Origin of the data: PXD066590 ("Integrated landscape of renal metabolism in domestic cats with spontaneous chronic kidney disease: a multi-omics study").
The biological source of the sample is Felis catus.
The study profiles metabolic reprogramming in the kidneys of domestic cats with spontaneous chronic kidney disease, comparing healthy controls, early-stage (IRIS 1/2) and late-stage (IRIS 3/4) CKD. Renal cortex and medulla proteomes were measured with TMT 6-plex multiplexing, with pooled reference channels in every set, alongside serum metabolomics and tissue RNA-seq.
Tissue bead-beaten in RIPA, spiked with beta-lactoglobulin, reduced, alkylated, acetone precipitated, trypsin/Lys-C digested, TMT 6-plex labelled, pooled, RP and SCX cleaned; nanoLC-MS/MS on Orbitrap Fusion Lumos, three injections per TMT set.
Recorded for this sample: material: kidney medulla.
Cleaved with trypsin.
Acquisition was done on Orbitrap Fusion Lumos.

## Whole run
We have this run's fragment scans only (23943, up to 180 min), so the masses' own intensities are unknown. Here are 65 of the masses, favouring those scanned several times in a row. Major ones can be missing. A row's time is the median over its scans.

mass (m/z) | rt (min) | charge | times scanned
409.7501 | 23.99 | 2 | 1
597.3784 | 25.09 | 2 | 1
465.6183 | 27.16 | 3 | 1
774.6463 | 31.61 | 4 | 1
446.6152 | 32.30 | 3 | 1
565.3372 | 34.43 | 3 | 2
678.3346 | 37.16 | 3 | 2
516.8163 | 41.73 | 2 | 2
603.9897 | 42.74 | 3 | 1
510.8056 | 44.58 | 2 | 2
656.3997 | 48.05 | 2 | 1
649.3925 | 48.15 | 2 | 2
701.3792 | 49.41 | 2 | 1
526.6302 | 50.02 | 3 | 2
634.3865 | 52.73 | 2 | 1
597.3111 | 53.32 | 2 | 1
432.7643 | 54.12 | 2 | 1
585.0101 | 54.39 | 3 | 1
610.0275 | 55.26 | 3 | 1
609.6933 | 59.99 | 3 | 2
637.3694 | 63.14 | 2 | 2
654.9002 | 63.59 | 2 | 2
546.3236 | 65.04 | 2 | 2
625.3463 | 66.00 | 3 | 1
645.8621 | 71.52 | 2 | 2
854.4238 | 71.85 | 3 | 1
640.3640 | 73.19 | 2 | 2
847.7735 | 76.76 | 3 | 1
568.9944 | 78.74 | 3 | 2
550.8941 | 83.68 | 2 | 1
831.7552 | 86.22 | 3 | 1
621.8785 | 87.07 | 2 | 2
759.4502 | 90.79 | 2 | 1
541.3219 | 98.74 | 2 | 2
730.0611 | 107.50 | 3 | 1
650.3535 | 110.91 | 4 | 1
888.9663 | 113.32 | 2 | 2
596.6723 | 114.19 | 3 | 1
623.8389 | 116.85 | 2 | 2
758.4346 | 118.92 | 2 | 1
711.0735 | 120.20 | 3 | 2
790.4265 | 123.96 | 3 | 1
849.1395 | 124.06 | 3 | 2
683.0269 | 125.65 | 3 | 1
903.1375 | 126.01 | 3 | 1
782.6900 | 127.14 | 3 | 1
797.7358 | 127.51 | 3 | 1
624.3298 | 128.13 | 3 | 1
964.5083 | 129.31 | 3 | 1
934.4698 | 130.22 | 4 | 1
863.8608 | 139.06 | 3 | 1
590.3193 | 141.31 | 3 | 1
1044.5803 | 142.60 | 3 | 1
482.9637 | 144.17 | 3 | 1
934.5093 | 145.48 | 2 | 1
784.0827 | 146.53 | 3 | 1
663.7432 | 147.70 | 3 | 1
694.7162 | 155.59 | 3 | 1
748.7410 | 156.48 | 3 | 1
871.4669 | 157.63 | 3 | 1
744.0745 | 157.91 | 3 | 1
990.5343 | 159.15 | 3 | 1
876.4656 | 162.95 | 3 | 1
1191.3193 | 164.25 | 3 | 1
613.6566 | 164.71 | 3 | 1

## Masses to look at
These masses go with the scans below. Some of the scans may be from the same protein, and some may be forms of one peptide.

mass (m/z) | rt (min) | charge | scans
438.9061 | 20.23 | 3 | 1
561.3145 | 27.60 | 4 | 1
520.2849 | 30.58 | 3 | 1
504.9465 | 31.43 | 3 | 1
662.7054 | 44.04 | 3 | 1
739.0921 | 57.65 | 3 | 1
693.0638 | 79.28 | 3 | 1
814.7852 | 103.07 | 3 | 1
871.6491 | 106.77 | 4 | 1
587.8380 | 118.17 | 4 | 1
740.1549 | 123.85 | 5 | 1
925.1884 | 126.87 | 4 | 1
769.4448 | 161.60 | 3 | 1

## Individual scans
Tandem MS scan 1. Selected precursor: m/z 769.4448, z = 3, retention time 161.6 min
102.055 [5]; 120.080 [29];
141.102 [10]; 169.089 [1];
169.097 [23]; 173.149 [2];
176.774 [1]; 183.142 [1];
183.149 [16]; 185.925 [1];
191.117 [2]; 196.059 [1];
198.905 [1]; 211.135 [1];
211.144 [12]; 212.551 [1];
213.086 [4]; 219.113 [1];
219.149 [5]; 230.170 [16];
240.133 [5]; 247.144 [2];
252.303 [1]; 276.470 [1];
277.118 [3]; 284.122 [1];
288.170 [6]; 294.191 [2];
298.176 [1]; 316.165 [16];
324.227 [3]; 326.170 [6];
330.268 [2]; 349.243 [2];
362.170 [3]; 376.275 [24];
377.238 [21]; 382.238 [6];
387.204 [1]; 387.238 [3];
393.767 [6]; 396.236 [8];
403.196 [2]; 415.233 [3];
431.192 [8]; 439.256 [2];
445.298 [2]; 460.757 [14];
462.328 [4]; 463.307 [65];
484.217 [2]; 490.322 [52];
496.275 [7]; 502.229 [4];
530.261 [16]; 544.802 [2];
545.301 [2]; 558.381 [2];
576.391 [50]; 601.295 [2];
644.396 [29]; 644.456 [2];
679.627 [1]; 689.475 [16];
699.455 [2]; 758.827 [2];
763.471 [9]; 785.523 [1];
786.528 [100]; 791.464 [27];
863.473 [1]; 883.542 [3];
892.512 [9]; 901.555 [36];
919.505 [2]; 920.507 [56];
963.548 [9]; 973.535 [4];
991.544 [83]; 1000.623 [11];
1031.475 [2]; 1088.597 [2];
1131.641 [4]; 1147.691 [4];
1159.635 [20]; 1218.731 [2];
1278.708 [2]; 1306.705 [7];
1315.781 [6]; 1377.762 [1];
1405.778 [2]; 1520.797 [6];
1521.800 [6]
Fragment ions:
376.28 y1 +K(+229.16)
463.31 y2 +S
576.39 y3 +L
689.48 y4 +L
786.53 y5 +P
393.77 y5(2+)
901.56 y6 +D
1000.62 y7 +V
1147.69 y8 +F
1218.73 y9 +A
1315.78 y10 +P
377.24 b1 +(+229.16)-F
490.32 b2 +L
644.40 b4 +PG
791.46 b5 +F
920.51 b6 +E
991.54 b7 +A
1088.60 b8 +P
1159.64 b9 +A
1306.71 b10 +F
1405.78 b11 +V
1520.80 b12 +D
445.30 y2-H2O
558.38 y3-H2O
883.54 y6-H2O
973.54 b7-H2O
349.24 a1
462.33 a2
763.47 a5
892.51 a6
963.55 a7
1131.64 a9
1278.71 a10
141.10 int(AP-CO)
169.10 int(AP)
183.15 int(LP-CO)
191.12 int(AF-CO)
211.14 int(LP)
213.09 int(DP)
219.11 int(AF)
219.15 int(FV-CO)
240.13 int(APA)
247.14 int(FV)
277.12 int(FE)
316.17 int(PAF)
324.23 int(PLL)
326.17 int(DPL)
362.17 int(FVD)
387.20 int(APAF)
415.23 int(LPGF)
431.19 int(PGFE)
439.26 int(DPLL)
502.23 int(PGFEA)
530.26 int(PAFVD)
102.06 imm. E
120.08 imm. F
230.17 tag ion
1521.80 b12 iso1
Peptide matches: {"(+229.16)-FLPGFEAPAFVDPLLSK(+229.16)": "near certain, 99%"}
From: 4-hydroxyphenylpyruvate dioxygenase (HPD, A0ABI7Z1G3)

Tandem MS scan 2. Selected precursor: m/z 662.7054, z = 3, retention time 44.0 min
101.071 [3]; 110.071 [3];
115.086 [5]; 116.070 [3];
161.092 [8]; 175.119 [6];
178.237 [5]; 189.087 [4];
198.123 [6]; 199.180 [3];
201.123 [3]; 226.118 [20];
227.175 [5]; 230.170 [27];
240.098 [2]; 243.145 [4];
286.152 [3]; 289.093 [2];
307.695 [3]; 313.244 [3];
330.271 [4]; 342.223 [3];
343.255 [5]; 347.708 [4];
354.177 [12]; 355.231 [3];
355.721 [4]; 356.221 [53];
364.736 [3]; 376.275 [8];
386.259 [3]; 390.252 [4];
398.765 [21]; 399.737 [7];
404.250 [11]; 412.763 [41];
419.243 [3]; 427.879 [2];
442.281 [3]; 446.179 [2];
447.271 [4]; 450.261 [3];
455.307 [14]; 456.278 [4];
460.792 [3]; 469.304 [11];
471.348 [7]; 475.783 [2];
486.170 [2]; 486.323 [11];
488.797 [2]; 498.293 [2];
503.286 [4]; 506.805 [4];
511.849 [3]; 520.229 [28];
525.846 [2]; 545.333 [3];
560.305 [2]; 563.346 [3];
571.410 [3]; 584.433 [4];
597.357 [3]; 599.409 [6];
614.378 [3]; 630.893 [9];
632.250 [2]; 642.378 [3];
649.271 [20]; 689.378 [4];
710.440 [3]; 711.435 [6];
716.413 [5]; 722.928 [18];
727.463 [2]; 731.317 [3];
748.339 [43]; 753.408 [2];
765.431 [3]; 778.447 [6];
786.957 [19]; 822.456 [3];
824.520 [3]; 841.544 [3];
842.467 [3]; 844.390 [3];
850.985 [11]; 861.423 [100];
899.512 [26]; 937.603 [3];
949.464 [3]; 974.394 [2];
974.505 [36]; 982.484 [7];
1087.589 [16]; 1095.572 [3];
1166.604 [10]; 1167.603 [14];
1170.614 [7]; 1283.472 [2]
Fragment ions:
175.12 y1 +R
520.23 y4 +GC(+57.02)Q
649.27 y5 +E
748.34 y6 +V
861.42 y7 +I
974.51 y8 +I
1087.59 y9 +L
722.93 y10(2+) +K(+229.16)
786.96 y11(2+) +Q
850.99 y12(2+) +Q
189.09 b2 +TS
899.51 b6
450.26 b6(2+)
506.81 b7(2+) +L
563.35 b8(2+) +I
842.47 b13(2+)
286.15 y2-NH3
446.18 y3-NH3
632.25 y5-NH3
731.32 y6-NH3
844.39 y7-NH3
778.45 y11-NH3(2+)
498.29 b7-NH3(2+)
161.09 a2
198.12 int(PQ-CO)
199.18 int(LI-CO)
226.12 int(PQ)
227.18 int(LI)
289.09 int(C(+57.02)Q)
354.18 int(PQQ)
471.35 int(K(+229.16)L)
486.32 int(QK(+229.16))
584.43 int(K(+229.16)LI)
599.41 int(QK(+229.16)L)
614.38 int(QQK(+229.16))
711.44 int(PQQK(+229.16))
727.46 int(QQK(+229.16)L)
824.52 int(PQQK(+229.16)L)
937.60 int(PQQK(+229.16)LI)
101.07 imm. Q
230.17 tag ion
Peptide matches: {"TSPQQK(+229.16)LIIVEGC(+57.02)QR": "near certain, 99%"}
From: Sodium/potassium-transporting ATPase subunit alpha (ATP1A1, A0ABI8A2Q4)

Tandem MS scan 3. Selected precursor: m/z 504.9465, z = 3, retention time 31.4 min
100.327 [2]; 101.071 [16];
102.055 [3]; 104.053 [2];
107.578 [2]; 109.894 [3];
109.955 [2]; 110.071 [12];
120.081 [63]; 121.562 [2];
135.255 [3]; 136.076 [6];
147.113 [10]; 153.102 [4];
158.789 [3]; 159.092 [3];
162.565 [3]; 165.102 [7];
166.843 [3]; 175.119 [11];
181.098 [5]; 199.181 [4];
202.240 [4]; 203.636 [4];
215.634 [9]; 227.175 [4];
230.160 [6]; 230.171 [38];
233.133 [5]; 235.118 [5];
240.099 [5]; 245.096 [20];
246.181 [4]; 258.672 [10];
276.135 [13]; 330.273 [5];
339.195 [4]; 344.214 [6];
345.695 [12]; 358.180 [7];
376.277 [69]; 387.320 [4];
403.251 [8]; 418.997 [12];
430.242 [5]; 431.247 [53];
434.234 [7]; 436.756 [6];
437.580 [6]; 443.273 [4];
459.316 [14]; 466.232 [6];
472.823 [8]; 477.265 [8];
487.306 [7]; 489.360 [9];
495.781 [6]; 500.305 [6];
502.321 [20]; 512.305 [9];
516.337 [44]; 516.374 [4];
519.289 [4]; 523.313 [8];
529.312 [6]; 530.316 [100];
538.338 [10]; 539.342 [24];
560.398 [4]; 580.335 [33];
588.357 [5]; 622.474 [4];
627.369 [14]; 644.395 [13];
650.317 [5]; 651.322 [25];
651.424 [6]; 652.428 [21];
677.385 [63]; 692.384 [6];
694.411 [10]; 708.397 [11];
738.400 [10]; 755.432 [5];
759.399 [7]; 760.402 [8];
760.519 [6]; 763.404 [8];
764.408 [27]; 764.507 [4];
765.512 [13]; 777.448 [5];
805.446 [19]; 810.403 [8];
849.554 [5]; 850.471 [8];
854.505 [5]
Fragment ions:
376.28 y1 +K(+229.16)
523.31 y2 +M(+15.99)
580.34 y3 +G
708.40 y4 +Q
344.21 b1 +(+229.16)-N
431.25 b2 +S
530.32 b3 +V
677.39 b4 +F
805.45 b5 +Q
459.32 y2-CH4SO
516.34 y3-CH4SO
644.40 y4-CH4SO
512.31 b3-H2O
403.25 a2
502.32 a3
777.45 a5
276.14 int(FQ)
101.07 imm. Q
104.05 imm. M
120.08 imm. F
230.17 tag ion
Peptide matches: {"(+229.16)-NSVFQQGM(+15.99)K(+229.16)": "near certain, 99%"}
From: Sodium/potassium-transporting ATPase subunit alpha (ATP1A1, A0ABI8A2Q4)

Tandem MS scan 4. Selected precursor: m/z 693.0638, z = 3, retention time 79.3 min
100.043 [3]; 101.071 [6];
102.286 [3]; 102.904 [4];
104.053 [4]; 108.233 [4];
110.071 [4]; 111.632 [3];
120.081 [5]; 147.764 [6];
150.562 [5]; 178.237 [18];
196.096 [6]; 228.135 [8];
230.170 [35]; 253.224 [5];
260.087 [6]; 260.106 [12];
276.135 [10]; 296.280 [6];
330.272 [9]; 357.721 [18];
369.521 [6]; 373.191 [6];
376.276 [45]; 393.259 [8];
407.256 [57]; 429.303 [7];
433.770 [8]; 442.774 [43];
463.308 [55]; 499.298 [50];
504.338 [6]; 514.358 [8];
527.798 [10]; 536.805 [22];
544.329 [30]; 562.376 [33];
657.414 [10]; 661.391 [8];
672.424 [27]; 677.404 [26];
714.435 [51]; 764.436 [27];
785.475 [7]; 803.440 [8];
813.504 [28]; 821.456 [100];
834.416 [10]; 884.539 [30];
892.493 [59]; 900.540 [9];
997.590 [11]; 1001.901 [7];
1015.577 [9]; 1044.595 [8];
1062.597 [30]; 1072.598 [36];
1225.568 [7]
Fragment ions:
376.28 y1 +K(+229.16)
463.31 y2 +S
562.38 y3 +V
677.40 y4 +D
764.44 y5 +S
821.46 y6 +G
892.49 y7 +A
1062.60 y9 +GI
429.30 b2 +K(+229.16)A
544.33 b3 +D
657.41 b4 +I
714.44 b5 +G
357.72 b5(2+)
813.50 b6 +V
407.26 b6(2+)
884.54 b7 +A
442.77 b7(2+)
1015.58 b8 +M
1072.60 b9 +G
536.81 b9(2+)
803.44 y6-H2O
1044.60 y9-H2O
433.77 b7-H2O(2+)
527.80 b9-H2O(2+)
330.27 a1
228.14 int(GVA)
260.09 int(GSD)
260.11 int(AMG)
373.19 int(AMGI)
104.05 imm. M
230.17 tag ion
Peptide matches: {"K(+229.16)ADIGVAMGIAGSDVSK(+229.16)": "very likely, 90%", "(+229.16)-KADIGVAMGIAGSDVSK(+229.16)": "long shot, 10%"}
From: Sodium/potassium-transporting ATPase subunit alpha (ATP1A1, A0ABI8A2Q4)

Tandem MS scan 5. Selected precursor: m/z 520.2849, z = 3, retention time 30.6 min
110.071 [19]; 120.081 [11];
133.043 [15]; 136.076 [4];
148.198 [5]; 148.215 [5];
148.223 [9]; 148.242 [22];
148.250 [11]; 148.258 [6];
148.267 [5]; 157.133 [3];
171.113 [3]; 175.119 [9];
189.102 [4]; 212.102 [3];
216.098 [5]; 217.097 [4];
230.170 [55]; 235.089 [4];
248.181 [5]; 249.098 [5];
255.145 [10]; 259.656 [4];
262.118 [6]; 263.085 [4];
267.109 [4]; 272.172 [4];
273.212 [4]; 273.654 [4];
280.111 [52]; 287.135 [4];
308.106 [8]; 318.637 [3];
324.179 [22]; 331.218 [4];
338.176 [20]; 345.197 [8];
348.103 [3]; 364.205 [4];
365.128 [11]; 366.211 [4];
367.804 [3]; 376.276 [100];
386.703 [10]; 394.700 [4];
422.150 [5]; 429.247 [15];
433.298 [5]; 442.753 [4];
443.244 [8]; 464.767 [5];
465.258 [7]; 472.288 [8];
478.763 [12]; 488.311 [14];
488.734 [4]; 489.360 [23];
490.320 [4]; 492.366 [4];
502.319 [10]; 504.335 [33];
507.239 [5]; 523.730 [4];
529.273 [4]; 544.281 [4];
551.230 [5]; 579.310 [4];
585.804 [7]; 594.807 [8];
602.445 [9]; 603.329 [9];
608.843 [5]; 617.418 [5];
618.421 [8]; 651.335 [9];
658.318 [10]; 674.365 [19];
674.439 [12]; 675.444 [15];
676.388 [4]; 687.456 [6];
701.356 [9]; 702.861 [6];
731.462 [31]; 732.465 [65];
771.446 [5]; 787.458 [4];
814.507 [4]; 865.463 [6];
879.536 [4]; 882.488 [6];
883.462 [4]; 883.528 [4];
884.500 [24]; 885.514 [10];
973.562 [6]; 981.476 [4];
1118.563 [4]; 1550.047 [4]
Fragment ions:
175.12 y1 +R
272.17 y2 +P
472.29 y4 +TV
603.33 y5 +M
674.37 y6 +A
787.46 y7 +I
884.50 y8 +P
442.75 y8(2+)
273.65 b2(2+) +(+229.16)-RC(+57.02)
338.18 b3(2+) +E
386.70 b4(2+) +P
443.24 b5(2+) +I
478.76 b6(2+) +A
544.28 b7(2+) +M
594.81 b8(2+) +T
255.15 y2-NH3
529.27 b2-NH3
658.32 b3-NH3
585.80 b8-H2O(2+)
133.04 imm. C(cam)
230.17 tag ion
Peptide matches: {"(+229.16)-RC(+57.02)EPIAMTVPR": "near certain, 99%"}
From: Coronin (CORO1A, A0ABI7ZW80)

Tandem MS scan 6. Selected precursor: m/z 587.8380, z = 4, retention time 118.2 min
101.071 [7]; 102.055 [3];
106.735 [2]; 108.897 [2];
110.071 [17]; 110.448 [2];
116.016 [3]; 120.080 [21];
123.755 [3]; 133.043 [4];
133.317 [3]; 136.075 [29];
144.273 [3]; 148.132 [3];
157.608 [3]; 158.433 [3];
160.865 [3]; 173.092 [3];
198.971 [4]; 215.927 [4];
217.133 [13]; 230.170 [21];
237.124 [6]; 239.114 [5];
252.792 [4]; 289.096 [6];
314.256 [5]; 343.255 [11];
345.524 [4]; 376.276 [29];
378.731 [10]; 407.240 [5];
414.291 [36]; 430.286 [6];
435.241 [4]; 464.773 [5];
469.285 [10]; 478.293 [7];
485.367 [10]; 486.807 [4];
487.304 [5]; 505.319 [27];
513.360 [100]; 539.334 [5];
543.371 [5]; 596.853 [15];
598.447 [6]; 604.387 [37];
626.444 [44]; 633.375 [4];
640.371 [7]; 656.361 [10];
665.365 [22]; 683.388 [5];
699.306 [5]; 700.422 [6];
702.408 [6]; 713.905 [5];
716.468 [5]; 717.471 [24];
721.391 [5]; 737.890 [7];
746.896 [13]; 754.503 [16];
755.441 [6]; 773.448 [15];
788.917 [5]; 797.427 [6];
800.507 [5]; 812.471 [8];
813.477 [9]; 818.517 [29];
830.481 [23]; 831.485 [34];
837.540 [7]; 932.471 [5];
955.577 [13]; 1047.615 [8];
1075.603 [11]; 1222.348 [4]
Fragment ions:
376.28 y1 +K(+229.16)
505.32 y2 +E
604.39 y3 +V
717.47 y4 +L
818.52 y5 +T
955.58 y6 +H
478.29 y6(2+)
665.37 y10(2+)
746.90 y11(2+) +Y
797.43 y12(2+) +T
343.26 b1 +(+229.16)-L
414.29 b2 +A
513.36 b3 +V
626.44 b4 +L
754.50 b5 +Q
487.30 y2-H2O
800.51 y5-H2O
469.29 y6-H2O(2+)
656.36 y10-H2O(2+)
737.89 y11-H2O(2+)
837.54 b6-H2O
485.37 a3
598.45 a4
239.11 int(TH)
101.07 imm. Q
102.06 imm. E
110.07 imm. H
136.08 imm. Y
230.17 tag ion
Peptide matches: {"(+229.16)-LAVLQTYGDTTHTLVEK(+229.16) picked at isotope +1": "near certain, 99%"}
From: 4-hydroxyphenylpyruvate dioxygenase (HPD, A0ABI7Z1G3)

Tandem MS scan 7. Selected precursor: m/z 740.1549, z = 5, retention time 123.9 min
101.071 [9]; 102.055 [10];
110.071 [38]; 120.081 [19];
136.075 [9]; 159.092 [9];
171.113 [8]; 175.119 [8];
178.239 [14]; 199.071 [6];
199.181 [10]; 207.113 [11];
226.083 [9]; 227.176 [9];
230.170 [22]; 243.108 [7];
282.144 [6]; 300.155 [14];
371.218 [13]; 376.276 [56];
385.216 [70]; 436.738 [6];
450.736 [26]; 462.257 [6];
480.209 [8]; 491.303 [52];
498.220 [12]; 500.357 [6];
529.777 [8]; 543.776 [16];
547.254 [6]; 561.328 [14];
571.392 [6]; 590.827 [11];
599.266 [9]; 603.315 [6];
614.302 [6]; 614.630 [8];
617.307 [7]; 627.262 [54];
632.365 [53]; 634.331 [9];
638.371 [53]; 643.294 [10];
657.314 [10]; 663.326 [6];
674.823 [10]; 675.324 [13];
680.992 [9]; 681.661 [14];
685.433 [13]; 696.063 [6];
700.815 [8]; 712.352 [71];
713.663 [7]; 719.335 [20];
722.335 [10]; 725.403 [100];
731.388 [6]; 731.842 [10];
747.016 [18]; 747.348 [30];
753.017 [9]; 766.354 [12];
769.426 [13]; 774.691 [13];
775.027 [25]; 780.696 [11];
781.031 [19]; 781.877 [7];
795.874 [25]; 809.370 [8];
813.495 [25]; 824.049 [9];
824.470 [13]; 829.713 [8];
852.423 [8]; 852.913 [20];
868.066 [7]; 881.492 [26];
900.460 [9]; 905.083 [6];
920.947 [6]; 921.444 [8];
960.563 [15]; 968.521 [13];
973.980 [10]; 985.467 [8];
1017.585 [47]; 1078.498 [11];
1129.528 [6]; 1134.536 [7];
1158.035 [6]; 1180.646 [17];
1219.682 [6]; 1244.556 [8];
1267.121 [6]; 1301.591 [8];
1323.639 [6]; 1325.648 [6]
Fragment ions:
376.28 y1 +K(+229.16)
491.30 y2 +D
638.37 y3 +F
725.40 y4 +S
824.47 y5 +V
881.49 y6 +G
968.52 y7 +S
462.26 b2 +(+229.16)-MT
561.33 b3 +V
632.37 b4 +A
769.43 b5 +H
385.22 b5(2+)
900.46 b6 +M
450.74 b6(2+)
543.78 b7(2+) +W
617.31 b8(2+) +F
674.82 b9(2+) +D
731.84 b10(2+) +N
795.87 b11(2+) +Q
852.42 b12(2+) +I
920.95 b13(2+) +H
614.30 b13(3+)
985.47 b14(2+) +E
657.31 b14(3+)
680.99 b15(3+) +A
1078.50 b16(2+) +D
719.34 b16(3+)
753.02 b17(3+) +T
829.71 b19(3+) +TE
712.35 y11-NH3(2+)
171.11 int(VA)
243.11 int(NQ)
101.07 imm. Q
102.06 imm. E
110.07 imm. H
120.08 imm. F
159.09 imm. W
230.17 tag ion
675.32 b9(2+) iso1
921.44 b13(2+) iso1
Peptide matches: {"(+229.16)-MTVAHMWFDNQIHEADTTENQSGVSFDK(+229.16)": "near certain, 99%"}
From: Sodium/potassium-transporting ATPase subunit alpha (ATP1A1, A0ABI8A2Q4)

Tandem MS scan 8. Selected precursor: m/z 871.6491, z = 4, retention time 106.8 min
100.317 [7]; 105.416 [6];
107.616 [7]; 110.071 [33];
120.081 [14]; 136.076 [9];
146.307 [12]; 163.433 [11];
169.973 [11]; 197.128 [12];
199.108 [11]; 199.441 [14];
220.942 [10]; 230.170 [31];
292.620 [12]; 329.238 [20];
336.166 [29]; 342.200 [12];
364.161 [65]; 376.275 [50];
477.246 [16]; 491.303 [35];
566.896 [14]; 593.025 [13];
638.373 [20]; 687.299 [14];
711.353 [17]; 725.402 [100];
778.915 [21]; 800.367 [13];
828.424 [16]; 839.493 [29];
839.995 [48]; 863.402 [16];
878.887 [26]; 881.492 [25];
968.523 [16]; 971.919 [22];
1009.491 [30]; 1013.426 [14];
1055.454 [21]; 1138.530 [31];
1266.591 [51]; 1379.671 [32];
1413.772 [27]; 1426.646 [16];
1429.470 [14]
Fragment ions:
376.28 y1 +K(+229.16)
491.30 y2 +D
638.37 y3 +F
725.40 y4 +S
881.49 y6 +GV
968.52 y7 +S
687.30 b6
878.89 b14(2+)
971.92 b16(2+) +AD
1013.43 b17-H2O(2+)
110.07 imm. H
120.08 imm. F
230.17 tag ion
Peptide matches: {"M(+15.99)TVAHMWFDNQIHEADTTENQSGVSFDK(+229.16)": "toss-up, 45%", "MTVAHM(+15.99)WFDNQIHEADTTENQSGVSFDK(+229.16)": "toss-up, 45%"}
From: Sodium/potassium-transporting ATPase subunit alpha (ATP1A1, A0ABI8A2Q4)

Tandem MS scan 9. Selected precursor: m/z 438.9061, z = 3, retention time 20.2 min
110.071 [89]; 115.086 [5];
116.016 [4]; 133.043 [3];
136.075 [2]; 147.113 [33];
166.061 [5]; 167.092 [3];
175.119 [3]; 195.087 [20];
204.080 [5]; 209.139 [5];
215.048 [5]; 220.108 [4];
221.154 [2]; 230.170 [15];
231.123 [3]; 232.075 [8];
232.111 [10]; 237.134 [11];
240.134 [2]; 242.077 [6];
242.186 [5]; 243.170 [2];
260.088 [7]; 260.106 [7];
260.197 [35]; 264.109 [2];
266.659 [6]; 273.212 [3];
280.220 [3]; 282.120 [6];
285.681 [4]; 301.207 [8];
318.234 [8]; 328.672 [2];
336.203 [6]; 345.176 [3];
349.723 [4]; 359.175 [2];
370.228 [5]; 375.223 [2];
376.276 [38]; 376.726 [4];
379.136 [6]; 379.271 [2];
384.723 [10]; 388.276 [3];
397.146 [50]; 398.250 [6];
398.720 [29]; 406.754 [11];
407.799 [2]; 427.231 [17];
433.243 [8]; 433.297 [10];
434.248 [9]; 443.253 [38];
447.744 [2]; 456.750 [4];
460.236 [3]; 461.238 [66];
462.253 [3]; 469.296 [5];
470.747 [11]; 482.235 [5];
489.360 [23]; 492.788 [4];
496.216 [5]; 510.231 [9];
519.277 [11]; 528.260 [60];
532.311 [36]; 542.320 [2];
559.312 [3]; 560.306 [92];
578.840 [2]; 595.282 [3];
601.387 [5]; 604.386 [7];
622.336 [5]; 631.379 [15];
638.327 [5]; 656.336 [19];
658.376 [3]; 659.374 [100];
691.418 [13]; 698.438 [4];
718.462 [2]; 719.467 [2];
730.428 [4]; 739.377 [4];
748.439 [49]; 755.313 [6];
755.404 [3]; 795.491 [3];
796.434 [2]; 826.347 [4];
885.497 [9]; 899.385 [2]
Fragment ions:
376.28 y1 +K(+229.16)
489.36 y2 +L
604.39 y3 +D
691.42 y4 +S
748.44 y5 +G
885.50 y6 +H
443.25 y6(2+)
492.79 y7(2+) +V
542.32 y8(2+) +V
622.34 y9(2+) +C(+57.02)
232.08 b2 +AC(+57.02)
826.35 b8
730.43 y5-H2O
434.25 y6-H2O(2+)
204.08 a2
242.08 int(GSD-H2O)
260.09 int(GSD)
264.11 int(HGS-H2O)
282.12 int(HGS)
336.20 int(VVH)
359.18 int(C(+57.02)VV)
397.15 int(HGSD)
110.07 imm. H
133.04 imm. C(cam)
230.17 tag ion
Peptide matches: {"AC(+57.02)VVHGSDLK(+229.16)": "near certain, 99%"}
From: Sodium/potassium-transporting ATPase subunit alpha (ATP1A1, A0ABI8A2Q4)

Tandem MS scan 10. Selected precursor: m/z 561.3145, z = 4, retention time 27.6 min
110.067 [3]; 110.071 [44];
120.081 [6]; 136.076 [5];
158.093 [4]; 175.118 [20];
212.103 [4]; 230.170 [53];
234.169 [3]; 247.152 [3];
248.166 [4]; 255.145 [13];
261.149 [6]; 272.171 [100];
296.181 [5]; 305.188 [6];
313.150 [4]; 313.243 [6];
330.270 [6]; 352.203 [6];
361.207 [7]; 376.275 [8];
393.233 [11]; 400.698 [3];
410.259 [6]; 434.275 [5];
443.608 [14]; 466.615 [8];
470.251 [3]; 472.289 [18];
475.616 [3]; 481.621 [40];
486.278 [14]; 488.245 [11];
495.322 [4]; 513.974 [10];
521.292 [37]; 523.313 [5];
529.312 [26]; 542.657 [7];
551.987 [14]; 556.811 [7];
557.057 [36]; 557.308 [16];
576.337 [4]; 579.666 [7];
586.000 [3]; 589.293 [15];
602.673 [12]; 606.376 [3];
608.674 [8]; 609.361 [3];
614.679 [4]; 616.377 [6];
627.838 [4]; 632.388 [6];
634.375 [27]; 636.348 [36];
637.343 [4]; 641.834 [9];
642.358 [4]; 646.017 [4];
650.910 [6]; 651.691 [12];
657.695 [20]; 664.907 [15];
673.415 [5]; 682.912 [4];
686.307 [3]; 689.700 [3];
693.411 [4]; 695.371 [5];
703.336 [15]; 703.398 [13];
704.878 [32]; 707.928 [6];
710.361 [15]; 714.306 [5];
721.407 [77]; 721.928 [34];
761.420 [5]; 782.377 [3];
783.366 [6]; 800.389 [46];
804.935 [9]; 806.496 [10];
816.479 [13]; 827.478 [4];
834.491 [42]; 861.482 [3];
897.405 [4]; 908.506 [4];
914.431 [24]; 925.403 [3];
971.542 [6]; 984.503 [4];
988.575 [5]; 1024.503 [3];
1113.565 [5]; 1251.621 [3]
Fragment ions:
175.12 y1 +R
272.17 y2 +P
488.25 y4 +SE
589.29 y5 +T
703.34 y6 +N
800.39 y7 +P
400.70 y7(2+)
914.43 y8 +N
636.35 y9(2+) +K(+229.16)
704.88 y10(2+) +H
470.25 y10(3+)
761.42 y11(2+) +I
804.94 y12(2+) +S
861.48 y13(2+) +L
393.23 b1 +(+229.16)-Y
521.29 b2 +Q
634.38 b3 +L
721.41 b4 +S
834.49 b5 +I
971.54 b6 +H
486.28 b6(2+)
664.91 b7(2+) +K(+229.16)
443.61 b7(3+)
721.93 b8(2+) +N
481.62 b8(3+)
513.97 b9(3+) +P
827.48 b10(2+) +N
551.99 b10(3+)
614.68 b12(3+) +TS
657.70 b13(3+) +E
158.09 y1-NH3
255.15 y2-NH3
686.31 y6-NH3
782.38 y7-H2O
783.37 y7-NH3
897.41 y8-NH3
627.84 y9-NH3(2+)
703.40 b4-H2O
816.48 b5-H2O
606.38 a3
693.41 a4
806.50 a5
556.81 prec-H2O(4+)
557.06 prec-NH3(4+)
212.10 int(NP)
313.15 int(PNT)
495.32 int(HK(+229.16))
110.07 imm. H
136.08 imm. Y
230.17 tag ion
557.31 prec-NH3(4+) iso1
Peptide matches: {"(+229.16)-YQLSIHK(+229.16)NPNTSEPR": "near certain, 99%"}
From: Sodium/potassium-transporting ATPase subunit alpha (ATP1A1, A0ABI8A2Q4)

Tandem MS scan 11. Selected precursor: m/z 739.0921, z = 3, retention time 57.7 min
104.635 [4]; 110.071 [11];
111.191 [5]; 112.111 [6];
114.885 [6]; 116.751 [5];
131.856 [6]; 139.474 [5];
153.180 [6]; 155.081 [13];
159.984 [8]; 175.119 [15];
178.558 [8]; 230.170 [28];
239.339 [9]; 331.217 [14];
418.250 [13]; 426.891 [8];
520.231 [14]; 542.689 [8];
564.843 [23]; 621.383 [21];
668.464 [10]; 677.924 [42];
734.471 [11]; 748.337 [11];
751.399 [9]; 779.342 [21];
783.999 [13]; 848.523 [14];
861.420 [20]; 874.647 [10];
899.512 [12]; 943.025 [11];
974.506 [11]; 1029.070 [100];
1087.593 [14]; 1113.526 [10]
Relative to scan 2, the neutral mass is about 229.16 Da heavier. The peaks in common include that scan's y1, y4, y6, y7, y8 and y9. Moved by the same mass, divided by the ion's charge: scan 2's b2 to 418.25, b6(2+) to 564.84, b7(2+) to 621.38, b8(2+) to 677.92.
Fragment ions:
175.12 y1 +R
520.23 y4 +GC(+57.02)Q
748.34 y6 +VE
861.42 y7 +I
974.51 y8 +I
1087.59 y9 +L
899.51 y13(2+)
943.03 y14(2+) +S
331.22 b1 +(+229.16)-T
418.25 b2 +S
564.84 b6(2+)
621.38 b7(2+) +L
677.92 b8(2+) +I
734.47 b9(2+) +I
784.00 b10(2+) +V
848.52 b11(2+) +E
230.17 tag ion
Peptide matches: {"(+229.16)-TSPQQK(+229.16)LIIVEGC(+57.02)QR": "near certain, 99%"}
From: Sodium/potassium-transporting ATPase subunit alpha (ATP1A1, A0ABI8A2Q4)

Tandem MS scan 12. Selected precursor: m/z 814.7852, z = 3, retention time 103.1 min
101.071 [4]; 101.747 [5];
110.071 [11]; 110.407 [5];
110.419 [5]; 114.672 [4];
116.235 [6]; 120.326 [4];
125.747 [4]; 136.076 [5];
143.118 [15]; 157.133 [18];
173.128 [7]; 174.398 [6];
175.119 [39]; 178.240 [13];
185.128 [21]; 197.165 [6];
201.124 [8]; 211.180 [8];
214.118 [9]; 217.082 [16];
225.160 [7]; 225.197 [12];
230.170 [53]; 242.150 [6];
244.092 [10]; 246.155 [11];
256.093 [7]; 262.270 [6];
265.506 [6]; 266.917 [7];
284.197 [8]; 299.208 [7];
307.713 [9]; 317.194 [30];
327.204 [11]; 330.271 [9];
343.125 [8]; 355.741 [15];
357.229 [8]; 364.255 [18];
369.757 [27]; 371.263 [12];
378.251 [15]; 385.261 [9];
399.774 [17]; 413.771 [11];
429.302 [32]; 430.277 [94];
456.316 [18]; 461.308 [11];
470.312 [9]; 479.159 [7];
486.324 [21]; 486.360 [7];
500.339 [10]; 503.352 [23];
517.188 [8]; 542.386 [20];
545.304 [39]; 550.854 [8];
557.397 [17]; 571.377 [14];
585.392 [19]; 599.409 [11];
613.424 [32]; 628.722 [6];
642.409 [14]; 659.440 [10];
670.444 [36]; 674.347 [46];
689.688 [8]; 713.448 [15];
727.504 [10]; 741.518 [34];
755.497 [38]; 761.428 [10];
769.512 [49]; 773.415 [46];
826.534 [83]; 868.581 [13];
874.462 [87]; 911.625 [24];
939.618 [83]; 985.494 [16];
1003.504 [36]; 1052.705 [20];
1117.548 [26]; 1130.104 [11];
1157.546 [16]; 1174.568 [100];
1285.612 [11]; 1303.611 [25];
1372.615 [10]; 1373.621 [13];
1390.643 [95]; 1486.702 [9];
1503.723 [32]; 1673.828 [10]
Fragment ions:
175.12 y1 +R
246.16 y2 +A
317.19 y3 +A
430.28 y4 +I
545.30 y5 +D
674.35 y6 +E
773.42 y7 +V
874.46 y8 +T
1003.50 y9 +E
1117.55 y10 +N
1174.57 y11 +G
1303.61 y12 +E
1390.64 y13 +S
1503.72 y14 +I
1673.83 y16 +GI
185.13 b2 +AI
613.42 b4 +AK(+229.16)
670.44 b5 +G
769.51 b6 +V
385.26 b6(2+)
826.53 b7 +G
413.77 b7(2+)
939.62 b8 +I
470.31 b8(2+)
1052.71 b9 +I
985.49 y9-H2O
1157.55 y11-NH3
1373.62 y13-NH3
1486.70 y14-NH3
461.31 b8-H2O(2+)
157.13 a2
741.52 a6
911.63 a8
173.13 int(IS-CO)
201.12 int(IS)
214.12 int(GVG)
217.08 int(SE)
244.09 int(NE)
284.20 int(GII)
327.20 int(GVGI)
429.30 int(AK(+229.16))
486.32 int(AK(+229.16)G)
542.39 int(IAK(+229.16))
571.38 int(K(+229.16)GVG)
585.39 int(AK(+229.16)GV)
599.41 int(IAK(+229.16)G)
230.17 tag ion
Peptide matches: {"AIAK(+229.16)GVGIISEGNETVEDIAAR": "near certain, 98%"}
From: Sodium/potassium-transporting ATPase subunit alpha (ATP1A1, A0ABI8A2Q4)

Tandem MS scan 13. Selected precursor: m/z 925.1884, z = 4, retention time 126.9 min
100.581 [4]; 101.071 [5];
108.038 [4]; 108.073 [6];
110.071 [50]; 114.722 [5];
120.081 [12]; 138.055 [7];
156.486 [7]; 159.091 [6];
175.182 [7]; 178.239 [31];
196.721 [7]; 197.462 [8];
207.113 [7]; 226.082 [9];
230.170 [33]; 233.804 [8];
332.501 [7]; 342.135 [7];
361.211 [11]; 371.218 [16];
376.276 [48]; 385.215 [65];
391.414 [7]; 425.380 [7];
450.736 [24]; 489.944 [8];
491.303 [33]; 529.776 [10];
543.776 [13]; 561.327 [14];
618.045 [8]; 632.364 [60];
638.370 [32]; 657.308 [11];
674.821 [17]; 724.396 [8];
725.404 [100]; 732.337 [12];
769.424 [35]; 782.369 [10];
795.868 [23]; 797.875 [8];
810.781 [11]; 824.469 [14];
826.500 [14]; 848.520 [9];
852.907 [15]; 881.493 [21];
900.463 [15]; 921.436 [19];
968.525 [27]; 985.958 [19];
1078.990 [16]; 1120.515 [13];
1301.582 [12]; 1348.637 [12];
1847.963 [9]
Relative to scan 7, the neutral mass is about 0.99 Da heavier. Shared peaks include scan 7's b9(2+), y1, y2, y3, y4, y5, y6 and y7. Shifted by that mass, divided by the ion's charge: that scan's b10(2+) to 732.34, b12(2+) to 852.91, b13(2+) to 921.44, b14(2+) to 985.96, b16(2+) to 1078.99.
Fragment ions:
376.28 y1 +K(+229.16)
491.30 y2 +D
638.37 y3 +F
725.40 y4 +S
824.47 y5 +V
881.49 y6 +G
968.53 y7 +S
361.21 b1 +(+229.16)-M
561.33 b3 +TV
632.36 b4 +A
769.42 b5 +H
385.22 b5(2+)
900.46 b6 +M
450.74 b6(2+)
543.78 b7(2+) +W
1348.64 b9 +FD
674.82 b9(2+)
732.34 b10(2+) +N(+0.98)
852.91 b12(2+) +QI
921.44 b13(2+) +H
985.96 b14(2+) +E
1078.99 b16(2+) +AD
1301.58 b20(2+)
1120.52 b17-H2O(2+)
101.07 imm. Q
110.07 imm. H
120.08 imm. F
159.09 imm. W
230.17 tag ion
Peptide matches: {"(+229.16)-MTVAHMWFDN(+0.98)QIHEADTTENQSGVSFDK(+229.16)": "very likely, 95%"}
From: Sodium/potassium-transporting ATPase subunit alpha (ATP1A1, A0ABI8A2Q4)

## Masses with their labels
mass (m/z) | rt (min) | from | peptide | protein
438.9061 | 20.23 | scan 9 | AC(+57.02)VVHGSDLK(+229.16) | ATP1A1
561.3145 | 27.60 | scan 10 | (+229.16)-YQLSIHK(+229.16)NPNTSEPR | ATP1A1
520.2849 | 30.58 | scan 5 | (+229.16)-RC(+57.02)EPIAMTVPR | CORO1A
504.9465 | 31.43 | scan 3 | (+229.16)-NSVFQQGM(+15.99)K(+229.16) | ATP1A1
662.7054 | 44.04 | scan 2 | TSPQQK(+229.16)LIIVEGC(+57.02)QR | ATP1A1
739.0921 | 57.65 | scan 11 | (+229.16)-TSPQQK(+229.16)LIIVEGC(+57.02)QR | ATP1A1
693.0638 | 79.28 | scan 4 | K(+229.16)ADIGVAMGIAGSDVSK(+229.16) (site uncertain) | ATP1A1
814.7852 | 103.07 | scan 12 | AIAK(+229.16)GVGIISEGNETVEDIAAR | ATP1A1
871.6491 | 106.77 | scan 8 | M(+15.99)TVAHMWFDNQIHEADTTENQSGVSFDK(+229.16) (site uncertain) | ATP1A1
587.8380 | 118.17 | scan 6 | (+229.16)-LAVLQTYGDTTHTLVEK(+229.16) picked at isotope +1 | HPD
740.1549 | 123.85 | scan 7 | (+229.16)-MTVAHMWFDNQIHEADTTENQSGVSFDK(+229.16) | ATP1A1
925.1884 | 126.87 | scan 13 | (+229.16)-MTVAHMWFDN(+0.98)QIHEADTTENQSGVSFDK(+229.16) | ATP1A1
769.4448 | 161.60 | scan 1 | (+229.16)-FLPGFEAPAFVDPLLSK(+229.16) | HPD

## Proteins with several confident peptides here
- Scans 1 and 6: 2 peptides of 4-hydroxyphenylpyruvate dioxygenase (HPD, A0ABI7Z1G3). These scans cover residues 133-149 and 156-172 of its 393 residues.
- Scans 2, 3, 4, 7, 8, 9, 10, 11, 12 and 13: 7 peptides of Sodium/potassium-transporting ATPase subunit alpha (ATP1A1, A0ABI8A2Q4). These scans cover residues 416-443, 518-532, 656-677, 692-701, 723-737, 757-773 and 972-980 of its 1075 residues.